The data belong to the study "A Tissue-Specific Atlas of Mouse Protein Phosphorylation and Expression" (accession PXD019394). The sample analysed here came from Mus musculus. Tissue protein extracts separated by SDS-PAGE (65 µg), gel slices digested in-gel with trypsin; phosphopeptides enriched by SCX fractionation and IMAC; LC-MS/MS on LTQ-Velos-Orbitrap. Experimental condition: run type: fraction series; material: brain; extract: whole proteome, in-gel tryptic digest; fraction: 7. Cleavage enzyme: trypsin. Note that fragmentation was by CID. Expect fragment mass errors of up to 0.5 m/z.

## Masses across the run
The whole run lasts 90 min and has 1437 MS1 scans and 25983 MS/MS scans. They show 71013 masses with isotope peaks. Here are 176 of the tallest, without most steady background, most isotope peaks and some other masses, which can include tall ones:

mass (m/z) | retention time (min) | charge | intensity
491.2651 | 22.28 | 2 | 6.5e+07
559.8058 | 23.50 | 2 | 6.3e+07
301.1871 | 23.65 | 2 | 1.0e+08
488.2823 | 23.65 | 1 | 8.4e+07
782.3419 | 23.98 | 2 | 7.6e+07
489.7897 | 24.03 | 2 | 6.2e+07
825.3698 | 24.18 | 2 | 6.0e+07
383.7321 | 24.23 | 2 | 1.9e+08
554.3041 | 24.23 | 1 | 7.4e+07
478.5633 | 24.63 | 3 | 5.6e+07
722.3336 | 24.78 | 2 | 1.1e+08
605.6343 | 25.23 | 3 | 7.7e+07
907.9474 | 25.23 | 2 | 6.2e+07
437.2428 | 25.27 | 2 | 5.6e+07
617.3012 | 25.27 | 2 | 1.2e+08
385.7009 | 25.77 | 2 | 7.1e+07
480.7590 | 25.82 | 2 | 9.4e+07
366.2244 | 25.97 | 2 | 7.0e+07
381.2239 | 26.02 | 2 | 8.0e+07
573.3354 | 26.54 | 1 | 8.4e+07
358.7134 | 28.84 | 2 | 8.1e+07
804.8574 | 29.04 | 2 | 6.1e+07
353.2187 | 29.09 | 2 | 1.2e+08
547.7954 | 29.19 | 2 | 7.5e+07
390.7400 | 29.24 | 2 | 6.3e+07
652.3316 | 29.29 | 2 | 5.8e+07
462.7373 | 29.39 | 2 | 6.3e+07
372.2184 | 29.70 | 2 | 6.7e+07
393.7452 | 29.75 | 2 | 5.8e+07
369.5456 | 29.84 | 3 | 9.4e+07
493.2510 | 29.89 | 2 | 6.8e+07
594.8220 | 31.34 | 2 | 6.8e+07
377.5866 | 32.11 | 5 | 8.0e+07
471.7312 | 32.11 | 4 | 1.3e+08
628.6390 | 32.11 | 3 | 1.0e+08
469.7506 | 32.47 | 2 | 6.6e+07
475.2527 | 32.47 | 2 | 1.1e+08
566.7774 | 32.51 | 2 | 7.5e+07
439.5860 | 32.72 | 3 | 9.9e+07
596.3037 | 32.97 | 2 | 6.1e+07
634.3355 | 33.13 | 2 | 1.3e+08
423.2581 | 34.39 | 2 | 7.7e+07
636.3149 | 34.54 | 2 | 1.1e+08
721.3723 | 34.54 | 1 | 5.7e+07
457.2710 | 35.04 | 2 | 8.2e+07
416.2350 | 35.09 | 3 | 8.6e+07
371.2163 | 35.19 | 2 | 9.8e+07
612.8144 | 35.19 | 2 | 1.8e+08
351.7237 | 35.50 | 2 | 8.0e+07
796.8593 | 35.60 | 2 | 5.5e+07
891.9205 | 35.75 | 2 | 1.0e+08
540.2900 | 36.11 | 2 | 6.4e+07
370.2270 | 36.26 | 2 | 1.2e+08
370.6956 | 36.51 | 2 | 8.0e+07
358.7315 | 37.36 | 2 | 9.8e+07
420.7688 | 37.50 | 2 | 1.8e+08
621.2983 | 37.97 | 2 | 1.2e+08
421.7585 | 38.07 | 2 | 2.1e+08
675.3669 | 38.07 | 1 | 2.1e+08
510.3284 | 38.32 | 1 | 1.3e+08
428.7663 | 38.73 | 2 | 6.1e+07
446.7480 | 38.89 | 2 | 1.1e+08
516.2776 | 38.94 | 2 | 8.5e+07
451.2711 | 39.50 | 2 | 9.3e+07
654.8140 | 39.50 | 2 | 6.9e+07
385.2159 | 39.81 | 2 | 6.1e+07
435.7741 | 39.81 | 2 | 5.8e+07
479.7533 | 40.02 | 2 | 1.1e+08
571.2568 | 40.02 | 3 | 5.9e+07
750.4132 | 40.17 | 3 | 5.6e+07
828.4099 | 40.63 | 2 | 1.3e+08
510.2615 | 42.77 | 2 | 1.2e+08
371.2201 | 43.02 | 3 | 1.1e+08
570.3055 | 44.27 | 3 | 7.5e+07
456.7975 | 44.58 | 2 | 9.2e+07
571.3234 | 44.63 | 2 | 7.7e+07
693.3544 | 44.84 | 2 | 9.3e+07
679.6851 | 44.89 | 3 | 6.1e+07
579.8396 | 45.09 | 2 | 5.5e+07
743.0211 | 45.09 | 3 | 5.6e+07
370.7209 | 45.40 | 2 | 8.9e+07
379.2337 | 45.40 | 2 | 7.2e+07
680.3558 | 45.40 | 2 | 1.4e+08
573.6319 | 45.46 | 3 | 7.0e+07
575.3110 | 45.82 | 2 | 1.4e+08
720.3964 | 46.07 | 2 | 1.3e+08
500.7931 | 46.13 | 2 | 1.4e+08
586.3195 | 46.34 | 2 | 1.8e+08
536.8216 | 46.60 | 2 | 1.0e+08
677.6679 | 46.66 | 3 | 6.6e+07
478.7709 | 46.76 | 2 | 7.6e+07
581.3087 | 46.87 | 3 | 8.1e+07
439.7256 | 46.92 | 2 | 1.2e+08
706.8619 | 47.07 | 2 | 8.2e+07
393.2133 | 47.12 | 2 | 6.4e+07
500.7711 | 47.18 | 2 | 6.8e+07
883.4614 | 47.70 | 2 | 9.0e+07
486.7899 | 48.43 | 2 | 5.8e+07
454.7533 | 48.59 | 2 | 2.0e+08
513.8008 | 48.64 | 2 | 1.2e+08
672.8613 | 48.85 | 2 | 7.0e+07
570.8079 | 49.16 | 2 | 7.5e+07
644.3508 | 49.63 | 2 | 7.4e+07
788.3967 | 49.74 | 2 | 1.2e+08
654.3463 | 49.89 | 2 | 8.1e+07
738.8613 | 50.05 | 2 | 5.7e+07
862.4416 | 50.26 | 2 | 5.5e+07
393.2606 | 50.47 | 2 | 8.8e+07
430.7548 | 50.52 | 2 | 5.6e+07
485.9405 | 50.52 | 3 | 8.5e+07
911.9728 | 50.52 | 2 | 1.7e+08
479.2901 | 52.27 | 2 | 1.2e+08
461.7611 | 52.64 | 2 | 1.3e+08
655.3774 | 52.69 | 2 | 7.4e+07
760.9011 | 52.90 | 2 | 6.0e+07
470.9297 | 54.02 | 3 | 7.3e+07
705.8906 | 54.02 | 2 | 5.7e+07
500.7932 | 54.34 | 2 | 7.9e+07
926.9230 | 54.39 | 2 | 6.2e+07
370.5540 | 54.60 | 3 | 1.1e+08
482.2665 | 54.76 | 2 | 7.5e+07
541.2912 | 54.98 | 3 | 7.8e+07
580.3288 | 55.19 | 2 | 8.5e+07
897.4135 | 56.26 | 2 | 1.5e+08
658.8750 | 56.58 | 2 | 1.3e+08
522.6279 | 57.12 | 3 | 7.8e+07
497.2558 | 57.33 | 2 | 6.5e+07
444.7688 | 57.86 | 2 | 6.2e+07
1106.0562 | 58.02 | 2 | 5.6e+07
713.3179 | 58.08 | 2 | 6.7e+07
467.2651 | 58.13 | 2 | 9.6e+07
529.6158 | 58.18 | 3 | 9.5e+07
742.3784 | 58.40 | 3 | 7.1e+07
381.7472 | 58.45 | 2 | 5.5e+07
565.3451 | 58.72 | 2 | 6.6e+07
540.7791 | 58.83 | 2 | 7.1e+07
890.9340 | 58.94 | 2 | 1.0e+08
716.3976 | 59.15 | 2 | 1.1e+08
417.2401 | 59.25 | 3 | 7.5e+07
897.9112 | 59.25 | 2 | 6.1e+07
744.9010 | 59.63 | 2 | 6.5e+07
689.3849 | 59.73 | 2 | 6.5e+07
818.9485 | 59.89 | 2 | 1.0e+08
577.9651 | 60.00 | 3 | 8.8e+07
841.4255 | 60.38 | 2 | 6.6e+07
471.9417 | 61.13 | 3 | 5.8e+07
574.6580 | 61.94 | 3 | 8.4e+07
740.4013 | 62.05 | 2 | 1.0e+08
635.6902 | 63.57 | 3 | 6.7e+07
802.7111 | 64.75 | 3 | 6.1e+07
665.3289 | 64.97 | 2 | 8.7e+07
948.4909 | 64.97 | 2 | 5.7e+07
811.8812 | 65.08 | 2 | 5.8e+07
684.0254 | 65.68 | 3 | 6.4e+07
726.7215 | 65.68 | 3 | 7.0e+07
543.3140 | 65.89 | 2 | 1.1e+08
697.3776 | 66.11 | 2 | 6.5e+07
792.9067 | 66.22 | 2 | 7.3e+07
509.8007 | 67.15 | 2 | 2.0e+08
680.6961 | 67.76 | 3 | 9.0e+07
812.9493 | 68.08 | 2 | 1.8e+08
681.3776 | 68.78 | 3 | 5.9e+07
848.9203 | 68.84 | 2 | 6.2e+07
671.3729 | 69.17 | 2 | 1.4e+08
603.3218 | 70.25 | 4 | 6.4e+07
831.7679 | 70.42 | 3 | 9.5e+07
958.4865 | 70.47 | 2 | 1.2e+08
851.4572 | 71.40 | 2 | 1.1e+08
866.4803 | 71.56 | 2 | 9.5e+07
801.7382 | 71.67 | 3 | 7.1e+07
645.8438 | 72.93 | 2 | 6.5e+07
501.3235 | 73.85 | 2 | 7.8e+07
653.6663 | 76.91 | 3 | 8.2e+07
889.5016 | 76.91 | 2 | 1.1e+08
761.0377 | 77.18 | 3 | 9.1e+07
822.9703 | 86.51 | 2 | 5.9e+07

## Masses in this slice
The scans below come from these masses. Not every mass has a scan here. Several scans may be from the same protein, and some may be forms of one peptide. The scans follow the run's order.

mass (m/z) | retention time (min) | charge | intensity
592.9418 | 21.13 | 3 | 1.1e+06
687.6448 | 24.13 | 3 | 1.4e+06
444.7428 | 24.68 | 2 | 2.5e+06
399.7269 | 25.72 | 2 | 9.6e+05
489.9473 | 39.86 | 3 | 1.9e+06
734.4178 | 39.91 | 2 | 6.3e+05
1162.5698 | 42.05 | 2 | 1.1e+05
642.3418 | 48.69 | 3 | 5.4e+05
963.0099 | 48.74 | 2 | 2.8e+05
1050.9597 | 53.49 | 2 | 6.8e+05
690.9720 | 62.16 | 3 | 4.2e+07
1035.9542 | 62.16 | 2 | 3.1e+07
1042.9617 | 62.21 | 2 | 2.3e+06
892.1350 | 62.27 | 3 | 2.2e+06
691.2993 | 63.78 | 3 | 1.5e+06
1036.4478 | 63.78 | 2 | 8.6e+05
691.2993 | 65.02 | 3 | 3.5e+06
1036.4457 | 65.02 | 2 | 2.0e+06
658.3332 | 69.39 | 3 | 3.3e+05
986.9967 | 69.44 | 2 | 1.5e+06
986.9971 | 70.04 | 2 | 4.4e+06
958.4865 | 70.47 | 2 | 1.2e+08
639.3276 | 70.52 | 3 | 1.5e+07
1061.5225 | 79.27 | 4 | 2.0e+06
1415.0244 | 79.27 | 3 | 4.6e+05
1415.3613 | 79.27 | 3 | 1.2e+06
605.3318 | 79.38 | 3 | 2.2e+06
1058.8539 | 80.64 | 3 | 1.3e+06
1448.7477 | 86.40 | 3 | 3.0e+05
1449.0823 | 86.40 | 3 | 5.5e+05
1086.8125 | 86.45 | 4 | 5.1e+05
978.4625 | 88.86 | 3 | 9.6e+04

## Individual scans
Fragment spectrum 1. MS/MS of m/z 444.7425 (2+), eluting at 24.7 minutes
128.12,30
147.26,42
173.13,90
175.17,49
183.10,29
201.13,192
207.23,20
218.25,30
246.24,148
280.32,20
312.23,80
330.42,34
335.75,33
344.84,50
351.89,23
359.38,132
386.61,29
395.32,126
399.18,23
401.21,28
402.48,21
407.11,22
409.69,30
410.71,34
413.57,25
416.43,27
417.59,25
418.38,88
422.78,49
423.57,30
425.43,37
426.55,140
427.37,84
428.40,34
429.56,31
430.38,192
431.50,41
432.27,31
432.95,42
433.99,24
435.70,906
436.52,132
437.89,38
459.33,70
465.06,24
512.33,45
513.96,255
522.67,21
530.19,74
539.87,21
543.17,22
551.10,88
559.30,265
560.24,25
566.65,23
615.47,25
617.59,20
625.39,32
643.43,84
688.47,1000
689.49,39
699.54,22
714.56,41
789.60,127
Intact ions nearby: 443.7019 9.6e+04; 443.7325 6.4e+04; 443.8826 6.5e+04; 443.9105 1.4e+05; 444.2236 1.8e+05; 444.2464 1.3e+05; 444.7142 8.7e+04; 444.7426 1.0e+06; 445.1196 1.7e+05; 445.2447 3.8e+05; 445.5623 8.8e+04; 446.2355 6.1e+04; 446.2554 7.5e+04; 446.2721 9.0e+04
Assigned peaks:
175.17	y1 +R
246.24	y2 +A
359.38	y3 +I
430.38	y4 +A
559.30	y5 +E
688.47	y6 +E
789.60	y7 +T
395.32	y7++
201.13	b2 +VT
459.33	b4 +EE
643.43	b6 +AI
714.56	b7 +A
312.23	b3-H2O
512.33	b5-H2O
625.39	b6-H2O
173.13	a2
615.47	a6
435.70	p-H2O++
431.50	y4 isotope
560.24	y5 isotope
689.49	y6 isotope
Best hit: VTEEAIAR
Est. probability: 99%
Source protein: Nuclear receptor-binding protein 2 (Nrbp2, Q91V36)

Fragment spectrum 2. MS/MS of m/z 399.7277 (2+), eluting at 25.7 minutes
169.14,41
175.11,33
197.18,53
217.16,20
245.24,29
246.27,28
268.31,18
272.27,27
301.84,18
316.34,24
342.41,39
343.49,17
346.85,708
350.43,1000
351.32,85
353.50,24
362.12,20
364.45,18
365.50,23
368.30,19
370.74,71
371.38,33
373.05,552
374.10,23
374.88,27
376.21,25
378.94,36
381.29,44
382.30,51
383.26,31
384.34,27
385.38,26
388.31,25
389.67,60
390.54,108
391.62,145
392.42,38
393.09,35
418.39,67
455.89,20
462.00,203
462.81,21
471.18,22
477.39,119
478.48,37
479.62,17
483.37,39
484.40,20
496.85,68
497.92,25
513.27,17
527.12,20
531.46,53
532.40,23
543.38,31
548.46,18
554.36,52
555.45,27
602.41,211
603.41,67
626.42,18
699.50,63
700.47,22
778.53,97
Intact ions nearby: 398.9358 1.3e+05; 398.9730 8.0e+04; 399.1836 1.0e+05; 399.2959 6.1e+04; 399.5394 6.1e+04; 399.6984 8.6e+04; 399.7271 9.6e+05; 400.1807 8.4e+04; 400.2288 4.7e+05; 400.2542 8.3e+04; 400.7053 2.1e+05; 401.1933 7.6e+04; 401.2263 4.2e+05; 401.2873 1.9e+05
Assigned peaks:
175.11	y1 +R
418.39	y3 +QD
531.46	y4 +L
602.41	y5 +A
699.50	y6 +P
350.43	y6++
197.18	b2 +VP
381.29	b4 +AL
272.27	y2-H2O
169.14	a2
390.54	p-H2O++
391.62	p-NH3++
532.40	y4 isotope
603.41	y5 isotope
700.47	y6 isotope
Best hit: VPALQDR
Est. probability: 95%
Source protein: SHC-transforming protein 3 (Shc3, Q61120)

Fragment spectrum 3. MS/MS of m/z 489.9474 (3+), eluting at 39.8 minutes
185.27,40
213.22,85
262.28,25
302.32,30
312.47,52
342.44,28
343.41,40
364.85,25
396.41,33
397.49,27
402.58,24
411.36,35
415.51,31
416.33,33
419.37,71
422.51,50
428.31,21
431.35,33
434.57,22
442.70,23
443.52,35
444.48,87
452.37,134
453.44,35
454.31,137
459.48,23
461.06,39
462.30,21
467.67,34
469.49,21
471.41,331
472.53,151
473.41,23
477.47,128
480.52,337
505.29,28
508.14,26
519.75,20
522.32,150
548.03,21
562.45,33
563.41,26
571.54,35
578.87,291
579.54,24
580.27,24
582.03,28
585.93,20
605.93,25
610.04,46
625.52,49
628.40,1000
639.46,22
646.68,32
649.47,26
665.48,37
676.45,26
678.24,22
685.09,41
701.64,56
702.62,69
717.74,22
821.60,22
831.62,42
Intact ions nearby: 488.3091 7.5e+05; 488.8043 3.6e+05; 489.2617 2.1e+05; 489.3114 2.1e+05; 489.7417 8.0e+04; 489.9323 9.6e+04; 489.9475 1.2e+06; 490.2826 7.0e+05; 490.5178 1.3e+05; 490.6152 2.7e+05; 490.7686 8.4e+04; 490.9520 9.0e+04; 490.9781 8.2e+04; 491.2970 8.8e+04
Assigned peaks:
522.32	y9++
578.87	y10++ +I
628.40	y11++ +V
213.22	b2 +VL
625.52	b6
477.47	b9++ +DGR
185.27	a2
Best hit: VLVIVTDGRPQDR
Est. probability: 99%
Source protein: Matrilin-4 (Matn4, O89029)

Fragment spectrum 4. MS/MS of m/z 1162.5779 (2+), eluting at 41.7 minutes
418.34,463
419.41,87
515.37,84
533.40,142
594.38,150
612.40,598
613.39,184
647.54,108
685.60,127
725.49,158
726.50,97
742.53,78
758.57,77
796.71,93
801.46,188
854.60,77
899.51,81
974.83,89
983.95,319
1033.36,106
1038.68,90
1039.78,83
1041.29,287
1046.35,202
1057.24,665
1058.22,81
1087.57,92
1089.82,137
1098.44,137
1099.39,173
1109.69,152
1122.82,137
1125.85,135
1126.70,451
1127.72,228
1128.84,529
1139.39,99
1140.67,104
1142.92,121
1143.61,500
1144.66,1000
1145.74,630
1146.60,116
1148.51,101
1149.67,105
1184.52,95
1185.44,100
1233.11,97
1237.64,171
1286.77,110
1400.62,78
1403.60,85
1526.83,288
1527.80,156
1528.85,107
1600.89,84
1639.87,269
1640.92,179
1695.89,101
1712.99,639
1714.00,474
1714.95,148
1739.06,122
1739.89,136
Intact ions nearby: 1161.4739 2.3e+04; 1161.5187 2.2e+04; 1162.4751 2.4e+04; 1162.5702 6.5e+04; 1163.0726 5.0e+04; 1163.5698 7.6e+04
Assigned peaks:
515.37	y5
612.40	y6 +P
725.49	y7 +L
1038.68	y10 +NQA
1237.64	y12 +AQ
1526.83	y14 +C[Carbamidomethyl]E
1639.87	y15 +I
1739.06	y16 +V
983.95	y19++ +GGI
1041.29	y20++ +D
1087.57	b10
1286.77	b12 +AQ
1400.62	b13 +N
1712.99	b16 +QAL
594.38	y6-H2O
1149.67	y11-NH3
1140.67	b11-H2O
1695.89	b16-NH3
1089.82	b21++ or y21-H2O++
613.39	y6 isotope
726.50	y7 isotope
1527.80	y14 isotope
1640.92	y15 isotope
1714.00	b16 isotope
1739.89	y16 isotope
Best hit: KDDGGIVIC[Carbamidomethyl]EAQNQALPSGHSK
Est. probability: 90%
Source protein: Cell adhesion molecule 4 (Cadm4, Q8R464)

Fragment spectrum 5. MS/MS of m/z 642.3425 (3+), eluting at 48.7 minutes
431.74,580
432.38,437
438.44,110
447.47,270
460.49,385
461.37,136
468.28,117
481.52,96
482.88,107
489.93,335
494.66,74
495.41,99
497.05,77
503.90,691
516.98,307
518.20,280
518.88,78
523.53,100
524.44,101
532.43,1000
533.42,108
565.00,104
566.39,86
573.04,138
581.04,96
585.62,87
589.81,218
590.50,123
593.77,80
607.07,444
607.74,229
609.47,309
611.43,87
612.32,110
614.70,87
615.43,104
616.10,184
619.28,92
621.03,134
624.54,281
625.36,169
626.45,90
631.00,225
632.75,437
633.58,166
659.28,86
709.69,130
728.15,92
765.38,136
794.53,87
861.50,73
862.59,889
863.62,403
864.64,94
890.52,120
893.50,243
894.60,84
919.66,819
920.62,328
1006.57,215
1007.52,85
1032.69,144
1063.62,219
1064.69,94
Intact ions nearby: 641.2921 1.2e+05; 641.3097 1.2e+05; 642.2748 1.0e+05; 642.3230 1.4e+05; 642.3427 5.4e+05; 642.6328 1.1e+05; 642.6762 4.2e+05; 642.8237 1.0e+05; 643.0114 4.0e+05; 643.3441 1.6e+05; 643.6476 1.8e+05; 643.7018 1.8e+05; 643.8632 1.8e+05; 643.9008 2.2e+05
Assigned peaks:
609.47	y5
862.59	y8 +PGV
919.66	y9 +G
460.49	y9++
1032.69	y10 +L
516.98	y10++
566.39	y11++ +V
893.50	b9
447.47	b9++
1006.57	b10 +L
503.90	b10++
1063.62	b11 +G
532.43	b11++
581.04	b12++ +P
709.69	b15++ +GVT
438.44	b9-H2O++
863.62	y8 isotope
894.60	b9 isotope
920.62	y9 isotope
1007.52	b10 isotope
1064.69	b11 isotope
Best hit: GAPHTSDQVLGPGVTYVVK
Est. probability: 90%
Source protein: SHC-transforming protein 3 (Shc3, Q61120)

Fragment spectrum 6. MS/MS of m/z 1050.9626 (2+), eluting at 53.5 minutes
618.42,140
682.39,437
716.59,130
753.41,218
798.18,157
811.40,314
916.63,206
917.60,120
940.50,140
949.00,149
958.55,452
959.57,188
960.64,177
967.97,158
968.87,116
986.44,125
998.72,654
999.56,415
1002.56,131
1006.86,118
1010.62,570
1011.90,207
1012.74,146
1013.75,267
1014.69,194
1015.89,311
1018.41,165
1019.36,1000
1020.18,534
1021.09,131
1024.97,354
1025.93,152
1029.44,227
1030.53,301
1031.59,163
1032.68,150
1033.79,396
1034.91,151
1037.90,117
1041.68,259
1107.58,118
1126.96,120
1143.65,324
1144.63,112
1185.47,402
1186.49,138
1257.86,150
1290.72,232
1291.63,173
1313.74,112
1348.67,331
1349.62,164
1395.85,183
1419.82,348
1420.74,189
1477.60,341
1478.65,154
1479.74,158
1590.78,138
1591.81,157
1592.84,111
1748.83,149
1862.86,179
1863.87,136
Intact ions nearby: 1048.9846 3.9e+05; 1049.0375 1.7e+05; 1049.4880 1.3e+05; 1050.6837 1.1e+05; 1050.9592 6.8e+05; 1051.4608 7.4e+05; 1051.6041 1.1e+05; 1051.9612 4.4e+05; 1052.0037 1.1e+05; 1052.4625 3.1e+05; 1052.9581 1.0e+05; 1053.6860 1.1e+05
Assigned peaks:
682.39	y5
811.40	y6 +E
958.55	y7 +F
1185.47	y9 +NI
1348.67	y10 +Y
1477.60	y11 +E
1590.78	y12 +L
1748.83	y14 +SA
1862.86	y15 +N
753.41	b7
916.63	b8 +Y
1030.53	b9 +N
1143.65	b10 +I
1290.72	b11 +F
1419.82	b12 +E
940.50	y7-H2O
1002.56	a9
917.60	b8 isotope
959.57	y7 isotope
1031.59	b9 isotope
1144.63	b10 isotope
1186.49	y9 isotope
1291.63	b11 isotope
1349.62	y10 isotope
1420.74	b12 isotope
1478.65	y11 isotope
1591.81	y12 isotope
1863.87	y15 isotope
Best hit: THNSALEYNIFEGM[Oxidation]EC[Propionamide]R
Est. probability: 70%
Source protein: Dihydropyrimidinase-related protein 2 (Dpysl2, O08553), if the peptide is right

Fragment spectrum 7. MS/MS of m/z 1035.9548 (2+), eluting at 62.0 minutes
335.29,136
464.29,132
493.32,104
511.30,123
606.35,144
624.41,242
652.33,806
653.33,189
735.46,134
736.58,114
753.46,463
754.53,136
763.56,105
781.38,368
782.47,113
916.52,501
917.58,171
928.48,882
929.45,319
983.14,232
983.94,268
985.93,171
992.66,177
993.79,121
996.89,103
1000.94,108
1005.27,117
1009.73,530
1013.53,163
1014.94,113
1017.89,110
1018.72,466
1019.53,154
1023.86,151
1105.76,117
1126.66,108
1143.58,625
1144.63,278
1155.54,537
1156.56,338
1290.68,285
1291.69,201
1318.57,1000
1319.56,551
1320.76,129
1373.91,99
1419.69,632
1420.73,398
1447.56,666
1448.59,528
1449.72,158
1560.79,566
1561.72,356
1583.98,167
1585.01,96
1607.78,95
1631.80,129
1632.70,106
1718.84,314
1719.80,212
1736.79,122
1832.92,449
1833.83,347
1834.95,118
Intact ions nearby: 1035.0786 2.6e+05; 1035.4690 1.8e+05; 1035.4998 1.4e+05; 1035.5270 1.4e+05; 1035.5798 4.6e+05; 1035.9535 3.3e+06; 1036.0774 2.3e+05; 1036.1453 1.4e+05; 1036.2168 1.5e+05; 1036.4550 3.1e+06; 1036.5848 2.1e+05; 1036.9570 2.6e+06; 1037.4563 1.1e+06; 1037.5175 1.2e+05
Assigned peaks:
464.29	y3 +EC[Carbamidomethyl]R
652.33	y5 +GM
781.38	y6 +E
928.48	y7 +F
1155.54	y9 +NI
1318.57	y10 +Y
1447.56	y11 +E
1560.79	y12 +L
1631.80	y13 +A
1718.84	y14 +S
1832.92	y15 +N
511.30	b5
624.41	b6 +L
753.46	b7 +E
916.52	b8 +Y
1143.58	b10 +NI
1290.68	b11 +F
1419.69	b12 +E
1607.78	b14 +GM
1736.79	b15 +E
493.32	b5-H2O
606.35	b6-H2O
735.46	b7-H2O
1013.53	b9-NH3
1126.66	b10-NH3
335.29	y2 or b3-H2O
653.33	y5 isotope
754.53	b7 isotope
782.47	y6 isotope
917.58	b8 isotope
929.45	y7 isotope
1144.63	b10 isotope
1156.56	y9 isotope
1291.69	b11 isotope
1319.56	y10 isotope
1420.73	b12 isotope
1448.59	y11 isotope
1561.72	y12 isotope
1632.70	y13 isotope
1833.83	y15 isotope
Best hit: THNSALEYNIFEGMEC[Carbamidomethyl]R
Est. probability: 99%
Source protein: Dihydropyrimidinase-related protein 2 (Dpysl2, O08553)

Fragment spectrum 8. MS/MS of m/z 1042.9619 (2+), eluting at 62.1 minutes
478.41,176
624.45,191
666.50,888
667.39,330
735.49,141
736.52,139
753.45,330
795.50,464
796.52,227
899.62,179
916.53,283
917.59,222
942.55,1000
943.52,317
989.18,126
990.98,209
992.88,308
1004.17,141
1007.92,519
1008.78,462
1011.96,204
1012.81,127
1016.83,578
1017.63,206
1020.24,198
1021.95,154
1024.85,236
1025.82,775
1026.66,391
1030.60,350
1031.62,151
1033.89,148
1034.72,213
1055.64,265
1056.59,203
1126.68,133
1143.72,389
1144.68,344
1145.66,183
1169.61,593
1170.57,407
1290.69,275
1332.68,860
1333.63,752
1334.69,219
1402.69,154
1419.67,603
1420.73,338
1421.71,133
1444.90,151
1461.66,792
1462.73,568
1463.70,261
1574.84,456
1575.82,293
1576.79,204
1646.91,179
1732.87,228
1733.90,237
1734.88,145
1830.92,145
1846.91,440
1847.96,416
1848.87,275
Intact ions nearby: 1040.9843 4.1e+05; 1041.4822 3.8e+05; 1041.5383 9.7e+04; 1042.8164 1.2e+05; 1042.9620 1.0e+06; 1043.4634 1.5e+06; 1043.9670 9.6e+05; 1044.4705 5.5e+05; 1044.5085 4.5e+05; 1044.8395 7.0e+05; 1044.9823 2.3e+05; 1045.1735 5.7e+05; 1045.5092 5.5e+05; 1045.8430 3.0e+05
Compared with scan 7, the neutral mass is about 14.01 Da heavier. Shared peaks include that scan's b6, b7, b8, b10, b11 and b12. Shifted by that mass: that scan's y3 to 478.41, y5 to 666.50, y6 to 795.50, y7 to 942.55, y9 to 1169.61.
Assigned peaks:
478.41	y3 +EC[Propionamide]R
666.50	y5 +GM
795.50	y6 +E
942.55	y7 +F
1055.64	y8 +I
1169.61	y9 +N
1332.68	y10 +Y
1461.66	y11 +E
1574.84	y12 +L
1732.87	y14 +SA
1846.91	y15 +N
992.88	y16++ +H
624.45	b6
753.45	b7 +E
916.53	b8 +Y
1030.60	b9 +N
1143.72	b10 +I
1290.69	b11 +F
1419.67	b12 +E
735.49	b7-H2O
1126.68	b10-NH3
1402.69	b12-NH3
1033.89	p-H2O++
667.39	y5 isotope
796.52	y6 isotope
943.52	y7 isotope
1031.62	b9 isotope
1056.59	y8 isotope
1144.68	b10 isotope
1170.57	y9 isotope
1333.63	y10 isotope
1420.73	b12 isotope
1462.73	y11 isotope
1575.82	y12 isotope
1733.90	y14 isotope
1847.96	y15 isotope
Best hit: THNSALEYNIFEGMEC[Propionamide]R
Est. probability: 70%
Source protein: Dihydropyrimidinase-related protein 2 (Dpysl2, O08553), if the peptide is right

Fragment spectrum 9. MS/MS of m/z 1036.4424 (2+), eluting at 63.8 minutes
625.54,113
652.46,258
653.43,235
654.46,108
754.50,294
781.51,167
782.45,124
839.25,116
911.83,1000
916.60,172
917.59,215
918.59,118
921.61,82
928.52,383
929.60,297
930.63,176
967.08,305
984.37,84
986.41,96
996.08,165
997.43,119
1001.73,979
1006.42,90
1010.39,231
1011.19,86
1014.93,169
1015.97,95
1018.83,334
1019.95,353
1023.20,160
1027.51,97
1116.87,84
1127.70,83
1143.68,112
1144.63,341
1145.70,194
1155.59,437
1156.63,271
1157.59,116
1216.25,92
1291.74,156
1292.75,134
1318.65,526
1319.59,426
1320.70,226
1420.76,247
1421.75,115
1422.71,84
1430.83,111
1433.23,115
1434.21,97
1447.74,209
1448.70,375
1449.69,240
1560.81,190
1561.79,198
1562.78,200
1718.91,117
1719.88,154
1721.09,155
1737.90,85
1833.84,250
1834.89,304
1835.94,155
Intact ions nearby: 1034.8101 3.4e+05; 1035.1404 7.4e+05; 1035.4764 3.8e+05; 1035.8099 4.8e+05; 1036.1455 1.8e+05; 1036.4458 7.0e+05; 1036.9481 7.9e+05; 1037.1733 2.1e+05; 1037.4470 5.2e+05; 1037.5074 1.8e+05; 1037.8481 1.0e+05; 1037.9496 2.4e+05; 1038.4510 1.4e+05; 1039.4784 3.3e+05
Relative to scan 7, this peptide measures about 0.98 Da heavier. Shared peaks include scan 7's y5, y6, y7, y9, y10, y11, y12 and y14.
Assigned peaks:
652.46	y5
781.51	y6 +E
928.52	y7 +F
1155.59	y9 +NI
1318.65	y10 +Y
1447.74	y11 +E
1560.81	y12 +L
1718.91	y14 +SA
1833.84	y15 +N[Deamidated]
625.54	b6
754.50	b7 +E
1144.63	b10 +YNI
1291.74	b11 +F
1420.76	b12 +E
1737.90	b15 +GME
1127.70	b10-NH3
1719.88	b15-H2O
917.59	b8 or y15++
1027.51	p-H2O++
1145.70	b10 isotope
1156.63	y9 isotope
1292.75	b11 isotope
1319.59	y10 isotope
1421.75	b12 isotope
1561.79	y12 isotope
1834.89	y15 isotope
Best hit: THN[Deamidated]SALEYNIFEGMEC[Carbamidomethyl]R
Est. probability: 90%
Source protein: Dihydropyrimidinase-related protein 2 (Dpysl2, O08553)

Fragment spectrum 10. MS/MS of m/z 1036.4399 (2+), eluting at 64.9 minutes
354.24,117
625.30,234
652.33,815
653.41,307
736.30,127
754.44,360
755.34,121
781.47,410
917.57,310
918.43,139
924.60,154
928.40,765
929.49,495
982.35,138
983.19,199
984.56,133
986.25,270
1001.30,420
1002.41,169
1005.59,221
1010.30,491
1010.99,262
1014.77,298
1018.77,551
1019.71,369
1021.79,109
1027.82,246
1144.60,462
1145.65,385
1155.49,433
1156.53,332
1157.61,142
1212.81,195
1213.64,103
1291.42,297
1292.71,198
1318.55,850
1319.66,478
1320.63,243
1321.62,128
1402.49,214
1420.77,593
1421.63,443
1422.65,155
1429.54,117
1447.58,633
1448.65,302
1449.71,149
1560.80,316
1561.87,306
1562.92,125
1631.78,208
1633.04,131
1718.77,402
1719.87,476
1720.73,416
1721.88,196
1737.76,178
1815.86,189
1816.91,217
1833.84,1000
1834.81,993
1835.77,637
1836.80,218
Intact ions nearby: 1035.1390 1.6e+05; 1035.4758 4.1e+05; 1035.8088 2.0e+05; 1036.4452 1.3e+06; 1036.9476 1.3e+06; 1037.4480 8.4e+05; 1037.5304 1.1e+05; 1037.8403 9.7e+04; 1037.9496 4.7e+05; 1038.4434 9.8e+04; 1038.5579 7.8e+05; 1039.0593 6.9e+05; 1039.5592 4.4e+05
The same precursor as scan 9. Shared peaks include that scan's y6, y7, y9, y10, y11, y12, y14 and y15.
Assigned peaks:
652.33	y5
781.47	y6 +E
928.40	y7 +F
1155.49	y9 +NI
1318.55	y10 +Y
1447.58	y11 +E
1560.80	y12 +L
1631.78	y13 +A
1718.77	y14 +S
1833.84	y15 +N[Deamidated]
986.25	y16++ +H
354.24	b3 +THN[Deamidated]
625.30	b6 +SAL
754.44	b7 +E
1144.60	b10 +YNI
1420.77	b12 +FE
1737.76	b15 +GME
1815.86	y15-H2O
736.30	b7-H2O
917.57	y15++ or b8
1027.82	p-H2O++
653.41	y5 isotope
755.34	b7 isotope
929.49	y7 isotope
1145.65	b10 isotope
1156.53	y9 isotope
1319.66	y10 isotope
1421.63	b12 isotope
1448.65	y11 isotope
1561.87	y12 isotope
1816.91	y15-H2O isotope
1834.81	y15 isotope
Best hit: THN[Deamidated]SALEYNIFEGMEC[Carbamidomethyl]R
Est. probability: 98%
Source protein: Dihydropyrimidinase-related protein 2 (Dpysl2, O08553)

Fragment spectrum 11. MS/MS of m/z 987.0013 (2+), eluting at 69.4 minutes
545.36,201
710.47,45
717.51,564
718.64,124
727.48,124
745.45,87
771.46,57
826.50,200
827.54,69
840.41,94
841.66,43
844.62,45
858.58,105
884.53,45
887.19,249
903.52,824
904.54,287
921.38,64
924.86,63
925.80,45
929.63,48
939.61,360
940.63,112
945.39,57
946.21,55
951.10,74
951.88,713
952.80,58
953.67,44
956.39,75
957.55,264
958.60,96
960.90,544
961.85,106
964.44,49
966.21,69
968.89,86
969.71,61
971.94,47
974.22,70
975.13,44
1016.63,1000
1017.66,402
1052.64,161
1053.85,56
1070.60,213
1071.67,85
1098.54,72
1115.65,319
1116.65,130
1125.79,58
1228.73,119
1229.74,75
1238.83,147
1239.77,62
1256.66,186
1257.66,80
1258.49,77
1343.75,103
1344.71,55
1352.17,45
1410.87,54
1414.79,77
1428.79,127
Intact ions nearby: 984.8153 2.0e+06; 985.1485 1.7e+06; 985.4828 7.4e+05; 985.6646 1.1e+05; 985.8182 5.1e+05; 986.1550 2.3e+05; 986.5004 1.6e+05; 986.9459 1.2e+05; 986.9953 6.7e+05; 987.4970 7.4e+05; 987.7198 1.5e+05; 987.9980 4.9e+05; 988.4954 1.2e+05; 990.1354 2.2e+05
Assigned peaks:
545.36	y5
717.51	y6 +D[Carbamidomethyl]
903.52	y7 +W
1016.63	y8 +I
1115.65	y9 +V
1228.73	y10 +L
1343.75	y11 +D
1414.79	y12 +A
887.19	y16++
745.45	b8
858.58	b9 +L
957.55	b10 +V
1070.60	b11 +I
1256.66	b12 +W
1428.79	b13 +D[Carbamidomethyl]
1098.54	y9-NH3
727.48	b8-H2O
840.41	b9-H2O
939.61	b10-H2O
1052.64	b11-H2O
1410.87	b13-H2O
929.63	a10
718.64	y6 isotope
904.54	y7 isotope
940.63	b10-H2O isotope
958.60	b10 isotope
1017.66	y8 isotope
1071.67	b11 isotope
1116.65	y9 isotope
1229.74	y10 isotope
1257.66	b12 isotope
1344.71	y11 isotope
Best hit: ISVGSDADLVIWD[Carbamidomethyl]PDSVK
Est. probability: 90%
Source protein: Dihydropyrimidinase-related protein 2 (Dpysl2, O08553)

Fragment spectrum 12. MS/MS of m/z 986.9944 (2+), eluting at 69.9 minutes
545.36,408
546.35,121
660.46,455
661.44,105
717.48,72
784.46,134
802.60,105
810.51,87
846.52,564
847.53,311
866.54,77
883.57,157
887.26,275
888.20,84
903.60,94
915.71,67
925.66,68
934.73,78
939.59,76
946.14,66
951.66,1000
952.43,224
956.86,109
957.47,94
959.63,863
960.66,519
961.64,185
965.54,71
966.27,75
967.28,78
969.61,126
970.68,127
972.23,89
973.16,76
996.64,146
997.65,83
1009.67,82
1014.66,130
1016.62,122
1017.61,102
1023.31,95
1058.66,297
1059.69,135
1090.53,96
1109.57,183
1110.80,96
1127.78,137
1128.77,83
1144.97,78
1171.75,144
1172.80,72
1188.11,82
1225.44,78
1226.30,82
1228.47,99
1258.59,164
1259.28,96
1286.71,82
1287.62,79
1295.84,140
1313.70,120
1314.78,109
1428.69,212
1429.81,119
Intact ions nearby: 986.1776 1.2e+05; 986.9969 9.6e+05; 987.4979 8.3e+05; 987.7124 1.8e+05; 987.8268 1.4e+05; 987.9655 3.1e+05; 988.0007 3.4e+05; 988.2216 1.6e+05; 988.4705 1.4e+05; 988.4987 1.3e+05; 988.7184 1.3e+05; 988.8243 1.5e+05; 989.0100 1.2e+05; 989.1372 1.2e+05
Assigned peaks:
545.36	y5
660.46	y6 +D
846.52	y7 +W
959.63	y8 +I
1058.66	y9 +V
1171.75	y10 +L
1286.71	y11 +D
887.26	y16++
802.60	b8
915.71	b9 +L
1014.66	b10 +V
1127.78	b11 +I
1313.70	b12 +W
1428.69	b13 +D
784.46	b8-H2O
996.64	b10-H2O
1295.84	b12-H2O
546.35	y5 isotope
661.44	y6 isotope
847.53	y7 isotope
960.66	y8 isotope
997.65	b10-H2O isotope
1059.69	y9 isotope
1128.77	b11 isotope
1172.80	y10 isotope
1287.62	y11 isotope
1314.78	b12 isotope
1429.81	b13 isotope
Best hit: ISVGSD[Carbamidomethyl]ADLVIWDPDSVK
Est. probability: 30%
Other contenders: ISVGSDAD[Carbamidomethyl]LVIWDPDSVK (5%)
Source protein: Dihydropyrimidinase-related protein 2 (Dpysl2, O08553), if the peptide is right

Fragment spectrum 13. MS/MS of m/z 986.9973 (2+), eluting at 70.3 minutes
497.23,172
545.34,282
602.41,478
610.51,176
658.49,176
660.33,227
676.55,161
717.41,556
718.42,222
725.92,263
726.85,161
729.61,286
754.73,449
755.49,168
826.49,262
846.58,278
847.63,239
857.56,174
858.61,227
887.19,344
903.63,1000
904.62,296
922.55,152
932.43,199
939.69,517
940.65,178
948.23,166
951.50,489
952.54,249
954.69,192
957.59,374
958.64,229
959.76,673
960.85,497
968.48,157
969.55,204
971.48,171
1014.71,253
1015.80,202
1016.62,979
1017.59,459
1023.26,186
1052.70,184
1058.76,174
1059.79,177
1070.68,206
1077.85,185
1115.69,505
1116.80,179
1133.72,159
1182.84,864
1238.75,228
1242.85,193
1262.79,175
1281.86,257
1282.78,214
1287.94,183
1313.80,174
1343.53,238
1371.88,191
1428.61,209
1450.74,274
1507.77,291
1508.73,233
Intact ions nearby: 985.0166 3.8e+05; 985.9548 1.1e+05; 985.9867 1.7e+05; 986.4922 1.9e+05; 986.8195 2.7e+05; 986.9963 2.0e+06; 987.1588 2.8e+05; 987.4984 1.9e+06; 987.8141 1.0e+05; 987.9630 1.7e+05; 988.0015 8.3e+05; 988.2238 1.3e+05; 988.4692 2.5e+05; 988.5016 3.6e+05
Assigned peaks:
602.41	y5
717.41	y6 +D
903.63	y7 +W
1016.62	y8 +I
1115.69	y9 +V
887.19	y16++
858.61	b9
957.59	b10 +V
1070.68	b11 +I
1371.88	b13 +WD
1052.70	b11-H2O
1238.75	b12-H2O
1450.74	b14-H2O
718.42	y6 isotope
904.62	y7 isotope
958.64	b10 isotope
1017.59	y8 isotope
1116.80	y9 isotope
Best hit: ISVGSDADLVIWDPD[Carbamidomethyl]SVK
Est. probability: 25%
Other contenders: ISVGSDADLVIWD[Carbamidomethyl]PDSVK (15%)
Source protein: Dihydropyrimidinase-related protein 2 (Dpysl2, O08553), if the peptide is right

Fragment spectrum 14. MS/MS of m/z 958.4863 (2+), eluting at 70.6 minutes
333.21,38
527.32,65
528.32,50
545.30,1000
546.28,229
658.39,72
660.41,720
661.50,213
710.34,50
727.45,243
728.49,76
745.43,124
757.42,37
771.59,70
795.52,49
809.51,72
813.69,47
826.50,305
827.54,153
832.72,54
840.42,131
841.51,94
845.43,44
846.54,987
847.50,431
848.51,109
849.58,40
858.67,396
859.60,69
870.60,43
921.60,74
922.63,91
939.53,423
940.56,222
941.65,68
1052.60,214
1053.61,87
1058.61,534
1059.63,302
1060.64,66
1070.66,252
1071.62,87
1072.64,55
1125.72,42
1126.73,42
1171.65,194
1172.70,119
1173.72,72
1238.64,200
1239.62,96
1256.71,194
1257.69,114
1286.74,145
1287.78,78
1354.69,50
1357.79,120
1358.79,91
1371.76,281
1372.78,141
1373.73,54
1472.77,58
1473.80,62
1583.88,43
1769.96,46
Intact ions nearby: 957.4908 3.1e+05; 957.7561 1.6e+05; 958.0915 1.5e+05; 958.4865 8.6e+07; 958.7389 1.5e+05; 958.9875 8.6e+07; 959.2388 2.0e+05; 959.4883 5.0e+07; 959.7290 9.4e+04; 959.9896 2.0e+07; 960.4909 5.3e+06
Compared with scan 11, the neutral mass is about 57.03 Da lighter. Recurring here: that scan's b8, b11, b12 and y5. Moved by the same mass: scan 11's b13 to 1371.76, y6 to 660.41, y7 to 846.54, y9 to 1058.61, y10 to 1171.65.
Assigned peaks:
333.21	y3 +SVK
545.30	y5 +PD
660.41	y6 +D
846.54	y7 +W
1058.61	y9 +VI
1171.65	y10 +L
1286.74	y11 +D
1357.79	y12 +A
1472.77	y13 +D
858.67	y16++ +VGS
745.43	b8
1070.66	b11 +LVI
1256.71	b12 +W
1371.76	b13 +D
1583.88	b15 +PD
1769.96	b17 +SV
527.32	y5-H2O
771.59	y14-H2O++
727.45	b8-H2O
840.42	b9-H2O
939.53	b10-H2O
1052.60	b11-H2O
1238.64	b12-H2O
1354.69	b13-NH3
546.28	y5 isotope
661.50	y6 isotope
728.49	b8-H2O isotope
847.50	y7 isotope
940.56	b10-H2O isotope
1053.61	b11-H2O isotope
1059.63	y9 isotope
1071.62	b11 isotope
1172.70	y10 isotope
1239.62	b12-H2O isotope
1257.69	b12 isotope
1287.78	y11 isotope
1358.79	y12 isotope
1372.78	b13 isotope
1473.80	y13 isotope
Best hit: ISVGSDADLVIWDPDSVK
Est. probability: 99%
Source protein: Dihydropyrimidinase-related protein 2 (Dpysl2, O08553)

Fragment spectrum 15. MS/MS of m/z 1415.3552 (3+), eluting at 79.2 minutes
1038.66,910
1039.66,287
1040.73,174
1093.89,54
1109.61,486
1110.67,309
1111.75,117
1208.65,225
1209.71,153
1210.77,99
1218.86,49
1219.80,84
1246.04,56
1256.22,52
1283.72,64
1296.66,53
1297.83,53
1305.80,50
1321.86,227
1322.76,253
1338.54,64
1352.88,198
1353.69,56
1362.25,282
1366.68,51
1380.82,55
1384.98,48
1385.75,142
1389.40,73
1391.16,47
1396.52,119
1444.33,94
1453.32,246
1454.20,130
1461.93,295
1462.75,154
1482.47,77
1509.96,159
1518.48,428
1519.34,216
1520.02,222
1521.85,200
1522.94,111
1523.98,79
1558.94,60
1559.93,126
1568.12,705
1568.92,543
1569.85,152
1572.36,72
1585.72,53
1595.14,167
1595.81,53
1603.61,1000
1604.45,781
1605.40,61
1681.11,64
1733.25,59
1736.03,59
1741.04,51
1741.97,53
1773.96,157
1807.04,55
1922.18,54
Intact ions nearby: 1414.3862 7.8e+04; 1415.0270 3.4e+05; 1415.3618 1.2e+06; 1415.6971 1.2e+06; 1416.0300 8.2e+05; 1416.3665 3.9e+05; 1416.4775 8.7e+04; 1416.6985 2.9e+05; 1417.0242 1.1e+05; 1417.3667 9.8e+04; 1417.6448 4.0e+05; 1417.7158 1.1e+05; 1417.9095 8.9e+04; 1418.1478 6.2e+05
Assigned peaks:
1038.66	y9
1109.61	y10 +A
1208.65	y11 +V
1321.86	y12 +L
1521.85	y14 +TV
1736.03	y16 +TL
1807.04	y17 +A
1384.98	y25++
1741.04	y30++
1219.80	b20++
1305.80	b22++ +AT
1362.25	b23++ +L
1518.48	b26++ +TVL
1568.12	b27++ +V
1603.61	b28++ +A
1773.96	b31++ +PEN
1246.04	b21-H2O++
1453.32	b25-H2O++
1039.66	y9 isotope
1110.67	y10 isotope
1209.71	y11 isotope
Best hit: LEDEGGYFC[Carbamidomethyl]Q[Deamidated]LYTEDTHHQIATLTVLVAPENPVVEVR
Est. probability: 50%
Other contenders: LEDEGGYFC[Carbamidomethyl]QLYTEDTHHQ[Deamidated]IATLTVLVAPENPVVEVR (35%)
Source protein: Cell adhesion molecule 4 (Cadm4, Q8R464), if the peptide is right

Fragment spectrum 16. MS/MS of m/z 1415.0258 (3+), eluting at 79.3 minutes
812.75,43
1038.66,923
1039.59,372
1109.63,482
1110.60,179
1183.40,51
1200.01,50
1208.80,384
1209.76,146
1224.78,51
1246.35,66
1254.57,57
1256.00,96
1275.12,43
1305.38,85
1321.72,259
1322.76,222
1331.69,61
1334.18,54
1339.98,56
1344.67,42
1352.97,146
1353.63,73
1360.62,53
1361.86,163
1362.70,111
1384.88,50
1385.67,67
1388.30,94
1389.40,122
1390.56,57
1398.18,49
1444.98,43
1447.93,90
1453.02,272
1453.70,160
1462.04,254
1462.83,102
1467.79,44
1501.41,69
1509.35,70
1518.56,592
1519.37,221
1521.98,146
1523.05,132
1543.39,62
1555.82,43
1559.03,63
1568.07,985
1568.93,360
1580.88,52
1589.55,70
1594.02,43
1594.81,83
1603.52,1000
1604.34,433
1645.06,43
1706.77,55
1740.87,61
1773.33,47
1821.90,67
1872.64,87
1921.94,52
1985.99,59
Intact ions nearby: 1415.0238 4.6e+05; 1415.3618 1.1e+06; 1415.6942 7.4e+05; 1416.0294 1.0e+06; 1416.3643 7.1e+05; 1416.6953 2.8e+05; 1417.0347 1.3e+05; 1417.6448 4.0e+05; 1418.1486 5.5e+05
Assigned peaks:
1038.66	y9
1109.63	y10 +A
1208.80	y11 +V
1321.72	y12 +L
1521.98	y14 +TV
1384.88	y25++
1921.94	b16
1254.57	b21++
1305.38	b22++ +T
1361.86	b23++ +L
1462.04	b25++ +TV
1518.56	b26++ +L
1568.07	b27++ +V
1603.52	b28++ +A
1773.33	b31++ +PEN
1352.97	b23-H2O++
1453.02	b25-H2O++
1509.35	b26-H2O++
1039.59	y9 isotope
1110.60	y10 isotope
1209.76	y11 isotope
1322.76	y12 isotope
Best hit: LEDEGGYFC[Carbamidomethyl]QLYTEDTHHQIATLTVLVAPENPVVEVR
Est. probability: 90%
Source protein: Cell adhesion molecule 4 (Cadm4, Q8R464)

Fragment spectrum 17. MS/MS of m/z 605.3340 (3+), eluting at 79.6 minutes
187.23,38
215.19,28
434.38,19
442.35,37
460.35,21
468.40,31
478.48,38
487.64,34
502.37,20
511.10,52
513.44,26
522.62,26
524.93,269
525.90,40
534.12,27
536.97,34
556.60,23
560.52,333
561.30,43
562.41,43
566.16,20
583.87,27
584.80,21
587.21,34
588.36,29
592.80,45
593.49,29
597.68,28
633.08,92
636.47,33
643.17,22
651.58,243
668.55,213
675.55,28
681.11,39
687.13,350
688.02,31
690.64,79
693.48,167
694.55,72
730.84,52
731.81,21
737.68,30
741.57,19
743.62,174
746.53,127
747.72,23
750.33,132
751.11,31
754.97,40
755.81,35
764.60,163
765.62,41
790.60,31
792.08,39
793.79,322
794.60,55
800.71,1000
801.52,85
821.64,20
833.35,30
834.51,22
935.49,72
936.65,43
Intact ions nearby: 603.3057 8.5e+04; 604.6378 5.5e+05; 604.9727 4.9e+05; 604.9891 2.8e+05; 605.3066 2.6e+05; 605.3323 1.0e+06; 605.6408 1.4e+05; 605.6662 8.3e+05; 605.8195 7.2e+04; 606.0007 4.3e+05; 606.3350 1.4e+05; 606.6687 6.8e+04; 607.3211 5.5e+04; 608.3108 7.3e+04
Assigned peaks:
741.57	y7
651.58	y12++
687.13	y13++ +A
743.62	y14++ +L
800.71	y15++ +N
215.19	b2 +TL
442.35	b4 +NL
513.44	b5 +A
187.23	a2
Best hit: TLNLAGNFLESLSGLHK
Est. probability: 50%

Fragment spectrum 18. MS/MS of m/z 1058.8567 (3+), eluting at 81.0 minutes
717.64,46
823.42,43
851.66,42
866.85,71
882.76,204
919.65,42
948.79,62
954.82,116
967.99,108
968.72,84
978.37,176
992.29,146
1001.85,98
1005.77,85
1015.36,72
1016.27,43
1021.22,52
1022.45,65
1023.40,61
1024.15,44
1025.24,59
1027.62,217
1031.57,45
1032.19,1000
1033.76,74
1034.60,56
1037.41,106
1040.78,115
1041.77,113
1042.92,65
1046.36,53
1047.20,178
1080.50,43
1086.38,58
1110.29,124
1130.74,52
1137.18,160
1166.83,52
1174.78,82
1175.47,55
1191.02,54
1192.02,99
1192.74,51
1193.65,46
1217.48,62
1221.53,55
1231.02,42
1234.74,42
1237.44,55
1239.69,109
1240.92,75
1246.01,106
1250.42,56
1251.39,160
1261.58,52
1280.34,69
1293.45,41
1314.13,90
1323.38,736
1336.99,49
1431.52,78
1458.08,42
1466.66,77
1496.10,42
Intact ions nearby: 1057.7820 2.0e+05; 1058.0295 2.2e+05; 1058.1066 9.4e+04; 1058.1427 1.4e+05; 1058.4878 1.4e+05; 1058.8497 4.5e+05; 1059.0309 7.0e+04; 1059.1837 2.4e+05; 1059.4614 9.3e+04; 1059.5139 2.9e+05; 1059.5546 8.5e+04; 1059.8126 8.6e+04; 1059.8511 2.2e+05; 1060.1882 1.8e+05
Assigned peaks:
823.42	y14++
992.29	y17++ +SYS
1110.29	y19++ +HV
1166.83	y20++ +L
1323.38	y23++ +PSE
882.76	y23+++
954.82	y25+++ +SE
1466.66	y26++ +A
978.37	y26+++
1192.74	b11
1314.13	y23-H2O++
1261.58	b12-H2O
1193.65	b11 isotope
Best hit: EIASEPSELHVSYSPDFSTMTHLLENLK
Est. probability: 90%
Source protein: Matrilin-4 (Matn4, O89029)

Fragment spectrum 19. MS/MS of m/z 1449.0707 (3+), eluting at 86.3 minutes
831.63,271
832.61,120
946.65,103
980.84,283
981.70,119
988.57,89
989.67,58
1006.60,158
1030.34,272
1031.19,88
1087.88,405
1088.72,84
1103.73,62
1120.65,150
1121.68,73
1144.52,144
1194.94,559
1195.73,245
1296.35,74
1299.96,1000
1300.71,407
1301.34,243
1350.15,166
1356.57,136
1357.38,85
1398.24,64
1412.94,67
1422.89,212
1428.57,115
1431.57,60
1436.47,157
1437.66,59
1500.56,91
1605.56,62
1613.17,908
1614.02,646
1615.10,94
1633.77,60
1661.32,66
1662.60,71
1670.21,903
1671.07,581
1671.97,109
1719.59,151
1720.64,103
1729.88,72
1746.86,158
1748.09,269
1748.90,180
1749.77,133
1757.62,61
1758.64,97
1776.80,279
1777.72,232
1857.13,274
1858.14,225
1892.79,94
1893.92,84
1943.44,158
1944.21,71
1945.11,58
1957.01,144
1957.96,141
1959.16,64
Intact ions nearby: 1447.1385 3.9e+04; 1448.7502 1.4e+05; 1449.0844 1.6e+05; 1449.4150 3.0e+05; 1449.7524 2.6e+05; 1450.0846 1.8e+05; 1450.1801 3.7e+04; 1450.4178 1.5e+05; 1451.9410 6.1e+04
Assigned peaks:
831.63	y7
946.65	y8 +D
1087.88	y19++
1144.52	y20++ +L
1194.94	y21++ +T
1299.96	y23++ +PI
1613.17	y28++
1670.21	y29++ +N
1776.80	y32++ +GGV
1857.13	y33++ +C[Carbamidomethyl]
1892.79	y34++ +A
1943.44	y35++ +T
1350.15	y36+++ +Y
1006.60	b10
1120.65	b11 +N
1633.77	b15
1746.86	b16 +L
1957.01	b18 +PI
1412.94	y12-NH3
1661.32	y29-H2O++
988.57	b10-H2O
1103.73	b11-NH3
1729.88	b16-NH3
832.61	y7 isotope
989.67	b10-H2O isotope
1121.68	b11 isotope
1957.96	b18 isotope
Best hit: LALYTAC[Carbamidomethyl]GGVNPQQC[Carbamidomethyl]LPITLDVGTEN[Deamidated]EELLKDPLYIGLR
Est. probability: 90%
Source protein: NADP-dependent malic enzyme (Me1, P06801)

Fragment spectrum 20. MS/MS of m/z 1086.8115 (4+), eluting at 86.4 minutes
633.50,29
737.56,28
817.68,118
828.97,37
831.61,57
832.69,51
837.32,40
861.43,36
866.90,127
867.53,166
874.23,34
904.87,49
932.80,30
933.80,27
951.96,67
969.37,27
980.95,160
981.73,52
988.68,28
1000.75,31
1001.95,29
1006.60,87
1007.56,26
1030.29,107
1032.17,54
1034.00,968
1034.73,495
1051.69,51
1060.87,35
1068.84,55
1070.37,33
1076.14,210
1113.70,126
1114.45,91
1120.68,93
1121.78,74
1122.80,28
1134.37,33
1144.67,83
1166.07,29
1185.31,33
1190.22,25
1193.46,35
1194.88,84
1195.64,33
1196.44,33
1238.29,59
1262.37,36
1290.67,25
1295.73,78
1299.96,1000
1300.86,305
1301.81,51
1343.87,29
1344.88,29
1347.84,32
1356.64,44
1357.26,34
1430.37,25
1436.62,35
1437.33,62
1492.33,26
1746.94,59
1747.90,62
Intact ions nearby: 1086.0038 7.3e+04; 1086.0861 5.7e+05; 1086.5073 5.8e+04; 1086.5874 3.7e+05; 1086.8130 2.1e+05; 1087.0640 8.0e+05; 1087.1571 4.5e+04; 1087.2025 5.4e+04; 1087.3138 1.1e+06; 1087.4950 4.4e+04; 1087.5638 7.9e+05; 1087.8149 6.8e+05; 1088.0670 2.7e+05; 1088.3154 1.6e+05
Compared with scan 19, the neutral mass is about 0.97 Da lighter. The peaks in common include scan 19's b10, b11, b16, y7, y21++ and y23++.
Assigned peaks:
831.61	y7
1300.86	y11
980.95	y17++
1030.29	y18++ +V
1194.88	y21++ +TLD
1299.96	y23++ +PI
866.90	y23+++
1113.70	y29+++
633.50	b6
1006.60	b10
1120.68	b11 +N
817.68	b15++
1746.94	b16 +L
988.68	b10-H2O
1007.56	b10 isotope
1121.78	b11 isotope
1301.81	y11 isotope
1747.90	b16 isotope
Best hit: LALYTAC[Carbamidomethyl]GGVNPQQC[Carbamidomethyl]LPITLDVGTENEELLKDPLYIGLR
Est. probability: 90%
Source protein: NADP-dependent malic enzyme (Me1, P06801)

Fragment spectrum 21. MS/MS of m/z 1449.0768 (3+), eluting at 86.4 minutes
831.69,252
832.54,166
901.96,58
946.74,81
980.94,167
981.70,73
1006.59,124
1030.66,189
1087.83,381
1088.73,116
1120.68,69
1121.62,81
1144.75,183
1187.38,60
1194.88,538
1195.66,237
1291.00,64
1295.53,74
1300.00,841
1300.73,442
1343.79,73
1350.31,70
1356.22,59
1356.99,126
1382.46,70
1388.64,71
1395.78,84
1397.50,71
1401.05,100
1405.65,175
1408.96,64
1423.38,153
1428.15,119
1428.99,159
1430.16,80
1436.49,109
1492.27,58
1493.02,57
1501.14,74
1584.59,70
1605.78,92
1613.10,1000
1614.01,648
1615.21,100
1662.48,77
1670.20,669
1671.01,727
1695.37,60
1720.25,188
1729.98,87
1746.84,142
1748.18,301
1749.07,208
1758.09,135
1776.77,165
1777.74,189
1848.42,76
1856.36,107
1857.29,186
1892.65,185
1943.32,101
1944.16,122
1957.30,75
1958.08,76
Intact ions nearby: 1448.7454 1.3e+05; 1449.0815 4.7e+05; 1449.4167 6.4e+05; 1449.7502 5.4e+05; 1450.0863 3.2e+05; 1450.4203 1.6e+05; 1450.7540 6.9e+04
The same precursor as scan 19 and at about the same time. The peaks in common include scan 19's y23++, y28++, y29++, y32++, y33++, y34++, y35++ and y36+++.
Assigned peaks:
831.69	y7
946.74	y8 +D
1300.73	y11 +LLK
901.96	y15++
980.94	y17++ +GT
1030.66	y18++ +V
1087.83	y19++ +D
1144.75	y20++ +L
1194.88	y21++ +T
1300.00	y23++ +PI
1356.99	y24++ +L
1501.14	y26++ +QC[Carbamidomethyl]
1613.10	y28++ +PQ
1670.20	y29++ +N
1720.25	y30++ +V
1748.18	y31++ +G
1776.77	y32++ +G
1857.29	y33++ +C[Carbamidomethyl]
1892.65	y34++ +A
1943.32	y35++ +T
1350.31	y36+++ +Y
1006.59	b10
1120.68	b11 +N
1746.84	b16
1758.09	b32++
1605.78	a15
832.54	y7 isotope
Best hit: LALYTAC[Carbamidomethyl]GGVNPQQC[Carbamidomethyl]LPITLDVGTEN[Deamidated]EELLKDPLYIGLR
Est. probability: 90%
Source protein: NADP-dependent malic enzyme (Me1, P06801)

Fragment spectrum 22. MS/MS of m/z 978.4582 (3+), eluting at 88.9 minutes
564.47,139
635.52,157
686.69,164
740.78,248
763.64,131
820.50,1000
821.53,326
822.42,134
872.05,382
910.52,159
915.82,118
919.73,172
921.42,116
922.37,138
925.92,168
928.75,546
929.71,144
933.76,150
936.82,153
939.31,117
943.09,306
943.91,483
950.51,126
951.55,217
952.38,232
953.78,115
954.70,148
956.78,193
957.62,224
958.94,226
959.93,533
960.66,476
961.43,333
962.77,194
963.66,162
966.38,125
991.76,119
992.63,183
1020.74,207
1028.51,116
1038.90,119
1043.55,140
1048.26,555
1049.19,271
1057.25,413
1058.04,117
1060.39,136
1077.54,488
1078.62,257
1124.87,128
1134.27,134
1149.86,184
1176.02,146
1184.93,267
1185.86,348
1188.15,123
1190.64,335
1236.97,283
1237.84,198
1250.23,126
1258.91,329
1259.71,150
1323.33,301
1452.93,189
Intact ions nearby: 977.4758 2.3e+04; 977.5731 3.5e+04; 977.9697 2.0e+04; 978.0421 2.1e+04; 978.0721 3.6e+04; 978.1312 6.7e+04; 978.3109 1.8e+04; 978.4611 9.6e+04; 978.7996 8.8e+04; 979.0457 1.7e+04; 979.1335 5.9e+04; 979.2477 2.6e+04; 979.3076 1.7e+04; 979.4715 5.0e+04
Assigned peaks:
564.47	y4
635.52	y5 +A
820.50	y7 +GQ
1077.54	y10 +GSI
1190.64	y11 +I
954.70	y25+++
872.05	b15++
928.75	b16++ +I
956.78	b17++ +G
1057.25	b19++ +SI
1149.86	b21++ +GQ
1184.93	b22++ +A
1258.91	b23++ +F
1323.33	b24++ +E
1176.02	b22-H2O++
821.53	y7 isotope
1078.62	y10 isotope
Best hit: AC[Carbamidomethyl]HILEC[Carbamidomethyl]C[Carbamidomethyl]DGLAQDVIGSIGQAFELR as its M+1 isotope
Est. probability: 55%
Other contenders: AC[Carbamidomethyl]HILEC[Carbamidomethyl]C[Carbamidomethyl]DGLAQ[Deamidated]DVIGSIGQAFELR (30%)
Source protein: SHC-transforming protein 3 (Shc3, Q61120)

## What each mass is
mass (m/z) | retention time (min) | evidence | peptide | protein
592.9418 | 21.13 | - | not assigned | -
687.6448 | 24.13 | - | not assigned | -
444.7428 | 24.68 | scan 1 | VTEEAIAR | Nrbp2
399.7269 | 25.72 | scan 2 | VPALQDR | Shc3
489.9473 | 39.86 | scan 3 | VLVIVTDGRPQDR | Matn4
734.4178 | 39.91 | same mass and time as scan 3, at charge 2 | VLVIVTDGRPQDR | Matn4
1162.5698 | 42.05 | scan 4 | KDDGGIVIC[Carbamidomethyl]EAQNQALPSGHSK | Cadm4
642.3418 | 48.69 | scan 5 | GAPHTSDQVLGPGVTYVVK | Shc3
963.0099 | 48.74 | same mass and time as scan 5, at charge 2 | GAPHTSDQVLGPGVTYVVK | Shc3
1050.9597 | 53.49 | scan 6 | THNSALEYNIFEGM[Oxidation]EC[Propionamide]R (uncertain) | Dpysl2, if the peptide is right
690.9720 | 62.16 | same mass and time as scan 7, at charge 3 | THNSALEYNIFEGMEC[Carbamidomethyl]R | Dpysl2
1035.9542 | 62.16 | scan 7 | THNSALEYNIFEGMEC[Carbamidomethyl]R | Dpysl2
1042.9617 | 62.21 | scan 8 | THNSALEYNIFEGMEC[Propionamide]R (uncertain) | Dpysl2, if the peptide is right
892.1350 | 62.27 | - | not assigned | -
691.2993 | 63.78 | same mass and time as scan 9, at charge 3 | THN[Deamidated]SALEYNIFEGMEC[Carbamidomethyl]R | Dpysl2
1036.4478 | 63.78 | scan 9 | THN[Deamidated]SALEYNIFEGMEC[Carbamidomethyl]R | Dpysl2
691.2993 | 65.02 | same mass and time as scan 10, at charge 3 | THN[Deamidated]SALEYNIFEGMEC[Carbamidomethyl]R | Dpysl2
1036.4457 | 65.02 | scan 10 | THN[Deamidated]SALEYNIFEGMEC[Carbamidomethyl]R | Dpysl2
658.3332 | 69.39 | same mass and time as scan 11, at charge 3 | ISVGSDADLVIWD[Carbamidomethyl]PDSVK | Dpysl2
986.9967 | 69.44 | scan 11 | ISVGSDADLVIWD[Carbamidomethyl]PDSVK | Dpysl2
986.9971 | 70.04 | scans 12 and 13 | ISVGSD[Carbamidomethyl]ADLVIWDPDSVK (only a guess) | Dpysl2, if the peptide is right
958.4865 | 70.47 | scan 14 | ISVGSDADLVIWDPDSVK | Dpysl2
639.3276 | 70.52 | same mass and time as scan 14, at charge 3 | ISVGSDADLVIWDPDSVK | Dpysl2
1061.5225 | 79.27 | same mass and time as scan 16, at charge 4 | LEDEGGYFC[Carbamidomethyl]QLYTEDTHHQIATLTVLVAPENPVVEVR | Cadm4
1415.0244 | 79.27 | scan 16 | LEDEGGYFC[Carbamidomethyl]QLYTEDTHHQIATLTVLVAPENPVVEVR | Cadm4
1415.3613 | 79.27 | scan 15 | LEDEGGYFC[Carbamidomethyl]Q[Deamidated]LYTEDTHHQIATLTVLVAPENPVVEVR (only a guess) | Cadm4, if the peptide is right
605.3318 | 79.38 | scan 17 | TLNLAGNFLESLSGLHK (uncertain) | -
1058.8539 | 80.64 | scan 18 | EIASEPSELHVSYSPDFSTMTHLLENLK | Matn4
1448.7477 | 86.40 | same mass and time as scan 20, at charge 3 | LALYTAC[Carbamidomethyl]GGVNPQQC[Carbamidomethyl]LPITLDVGTENEELLKDPLYIGLR | Me1
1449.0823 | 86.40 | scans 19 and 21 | LALYTAC[Carbamidomethyl]GGVNPQQC[Carbamidomethyl]LPITLDVGTEN[Deamidated]EELLKDPLYIGLR | Me1
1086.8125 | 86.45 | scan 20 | LALYTAC[Carbamidomethyl]GGVNPQQC[Carbamidomethyl]LPITLDVGTENEELLKDPLYIGLR | Me1
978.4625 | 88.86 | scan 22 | AC[Carbamidomethyl]HILEC[Carbamidomethyl]C[Carbamidomethyl]DGLAQDVIGSIGQAFELR as its M+1 isotope (uncertain) | Shc3

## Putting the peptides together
- Scans 2, 5 and 22: 3 peptides of SHC-transforming protein 3 (Shc3, Q61120). These scans cover residues 20-38, 159-184 and 195-201 of its 474 residues.
- Scans 3 and 18: 2 peptides of Matrilin-4 (Matn4, O89029). These scans cover residues 143-155 and 537-564 of its 624 residues.
- Scans 4 and 16: 2 peptides of Cell adhesion molecule 4 (Cadm4, Q8R464). These scans cover residues 96-132 and 191-212 of its 388 residues. Scan 15 may belong here too.
- Scans 7, 9, 10, 11 and 14: 2 peptides of Dihydropyrimidinase-related protein 2 (Dpysl2, O08553). These scans cover residues 401-418 and 424-440 of its 572 residues. Scans 6, 8, 12 and 13 may belong here too.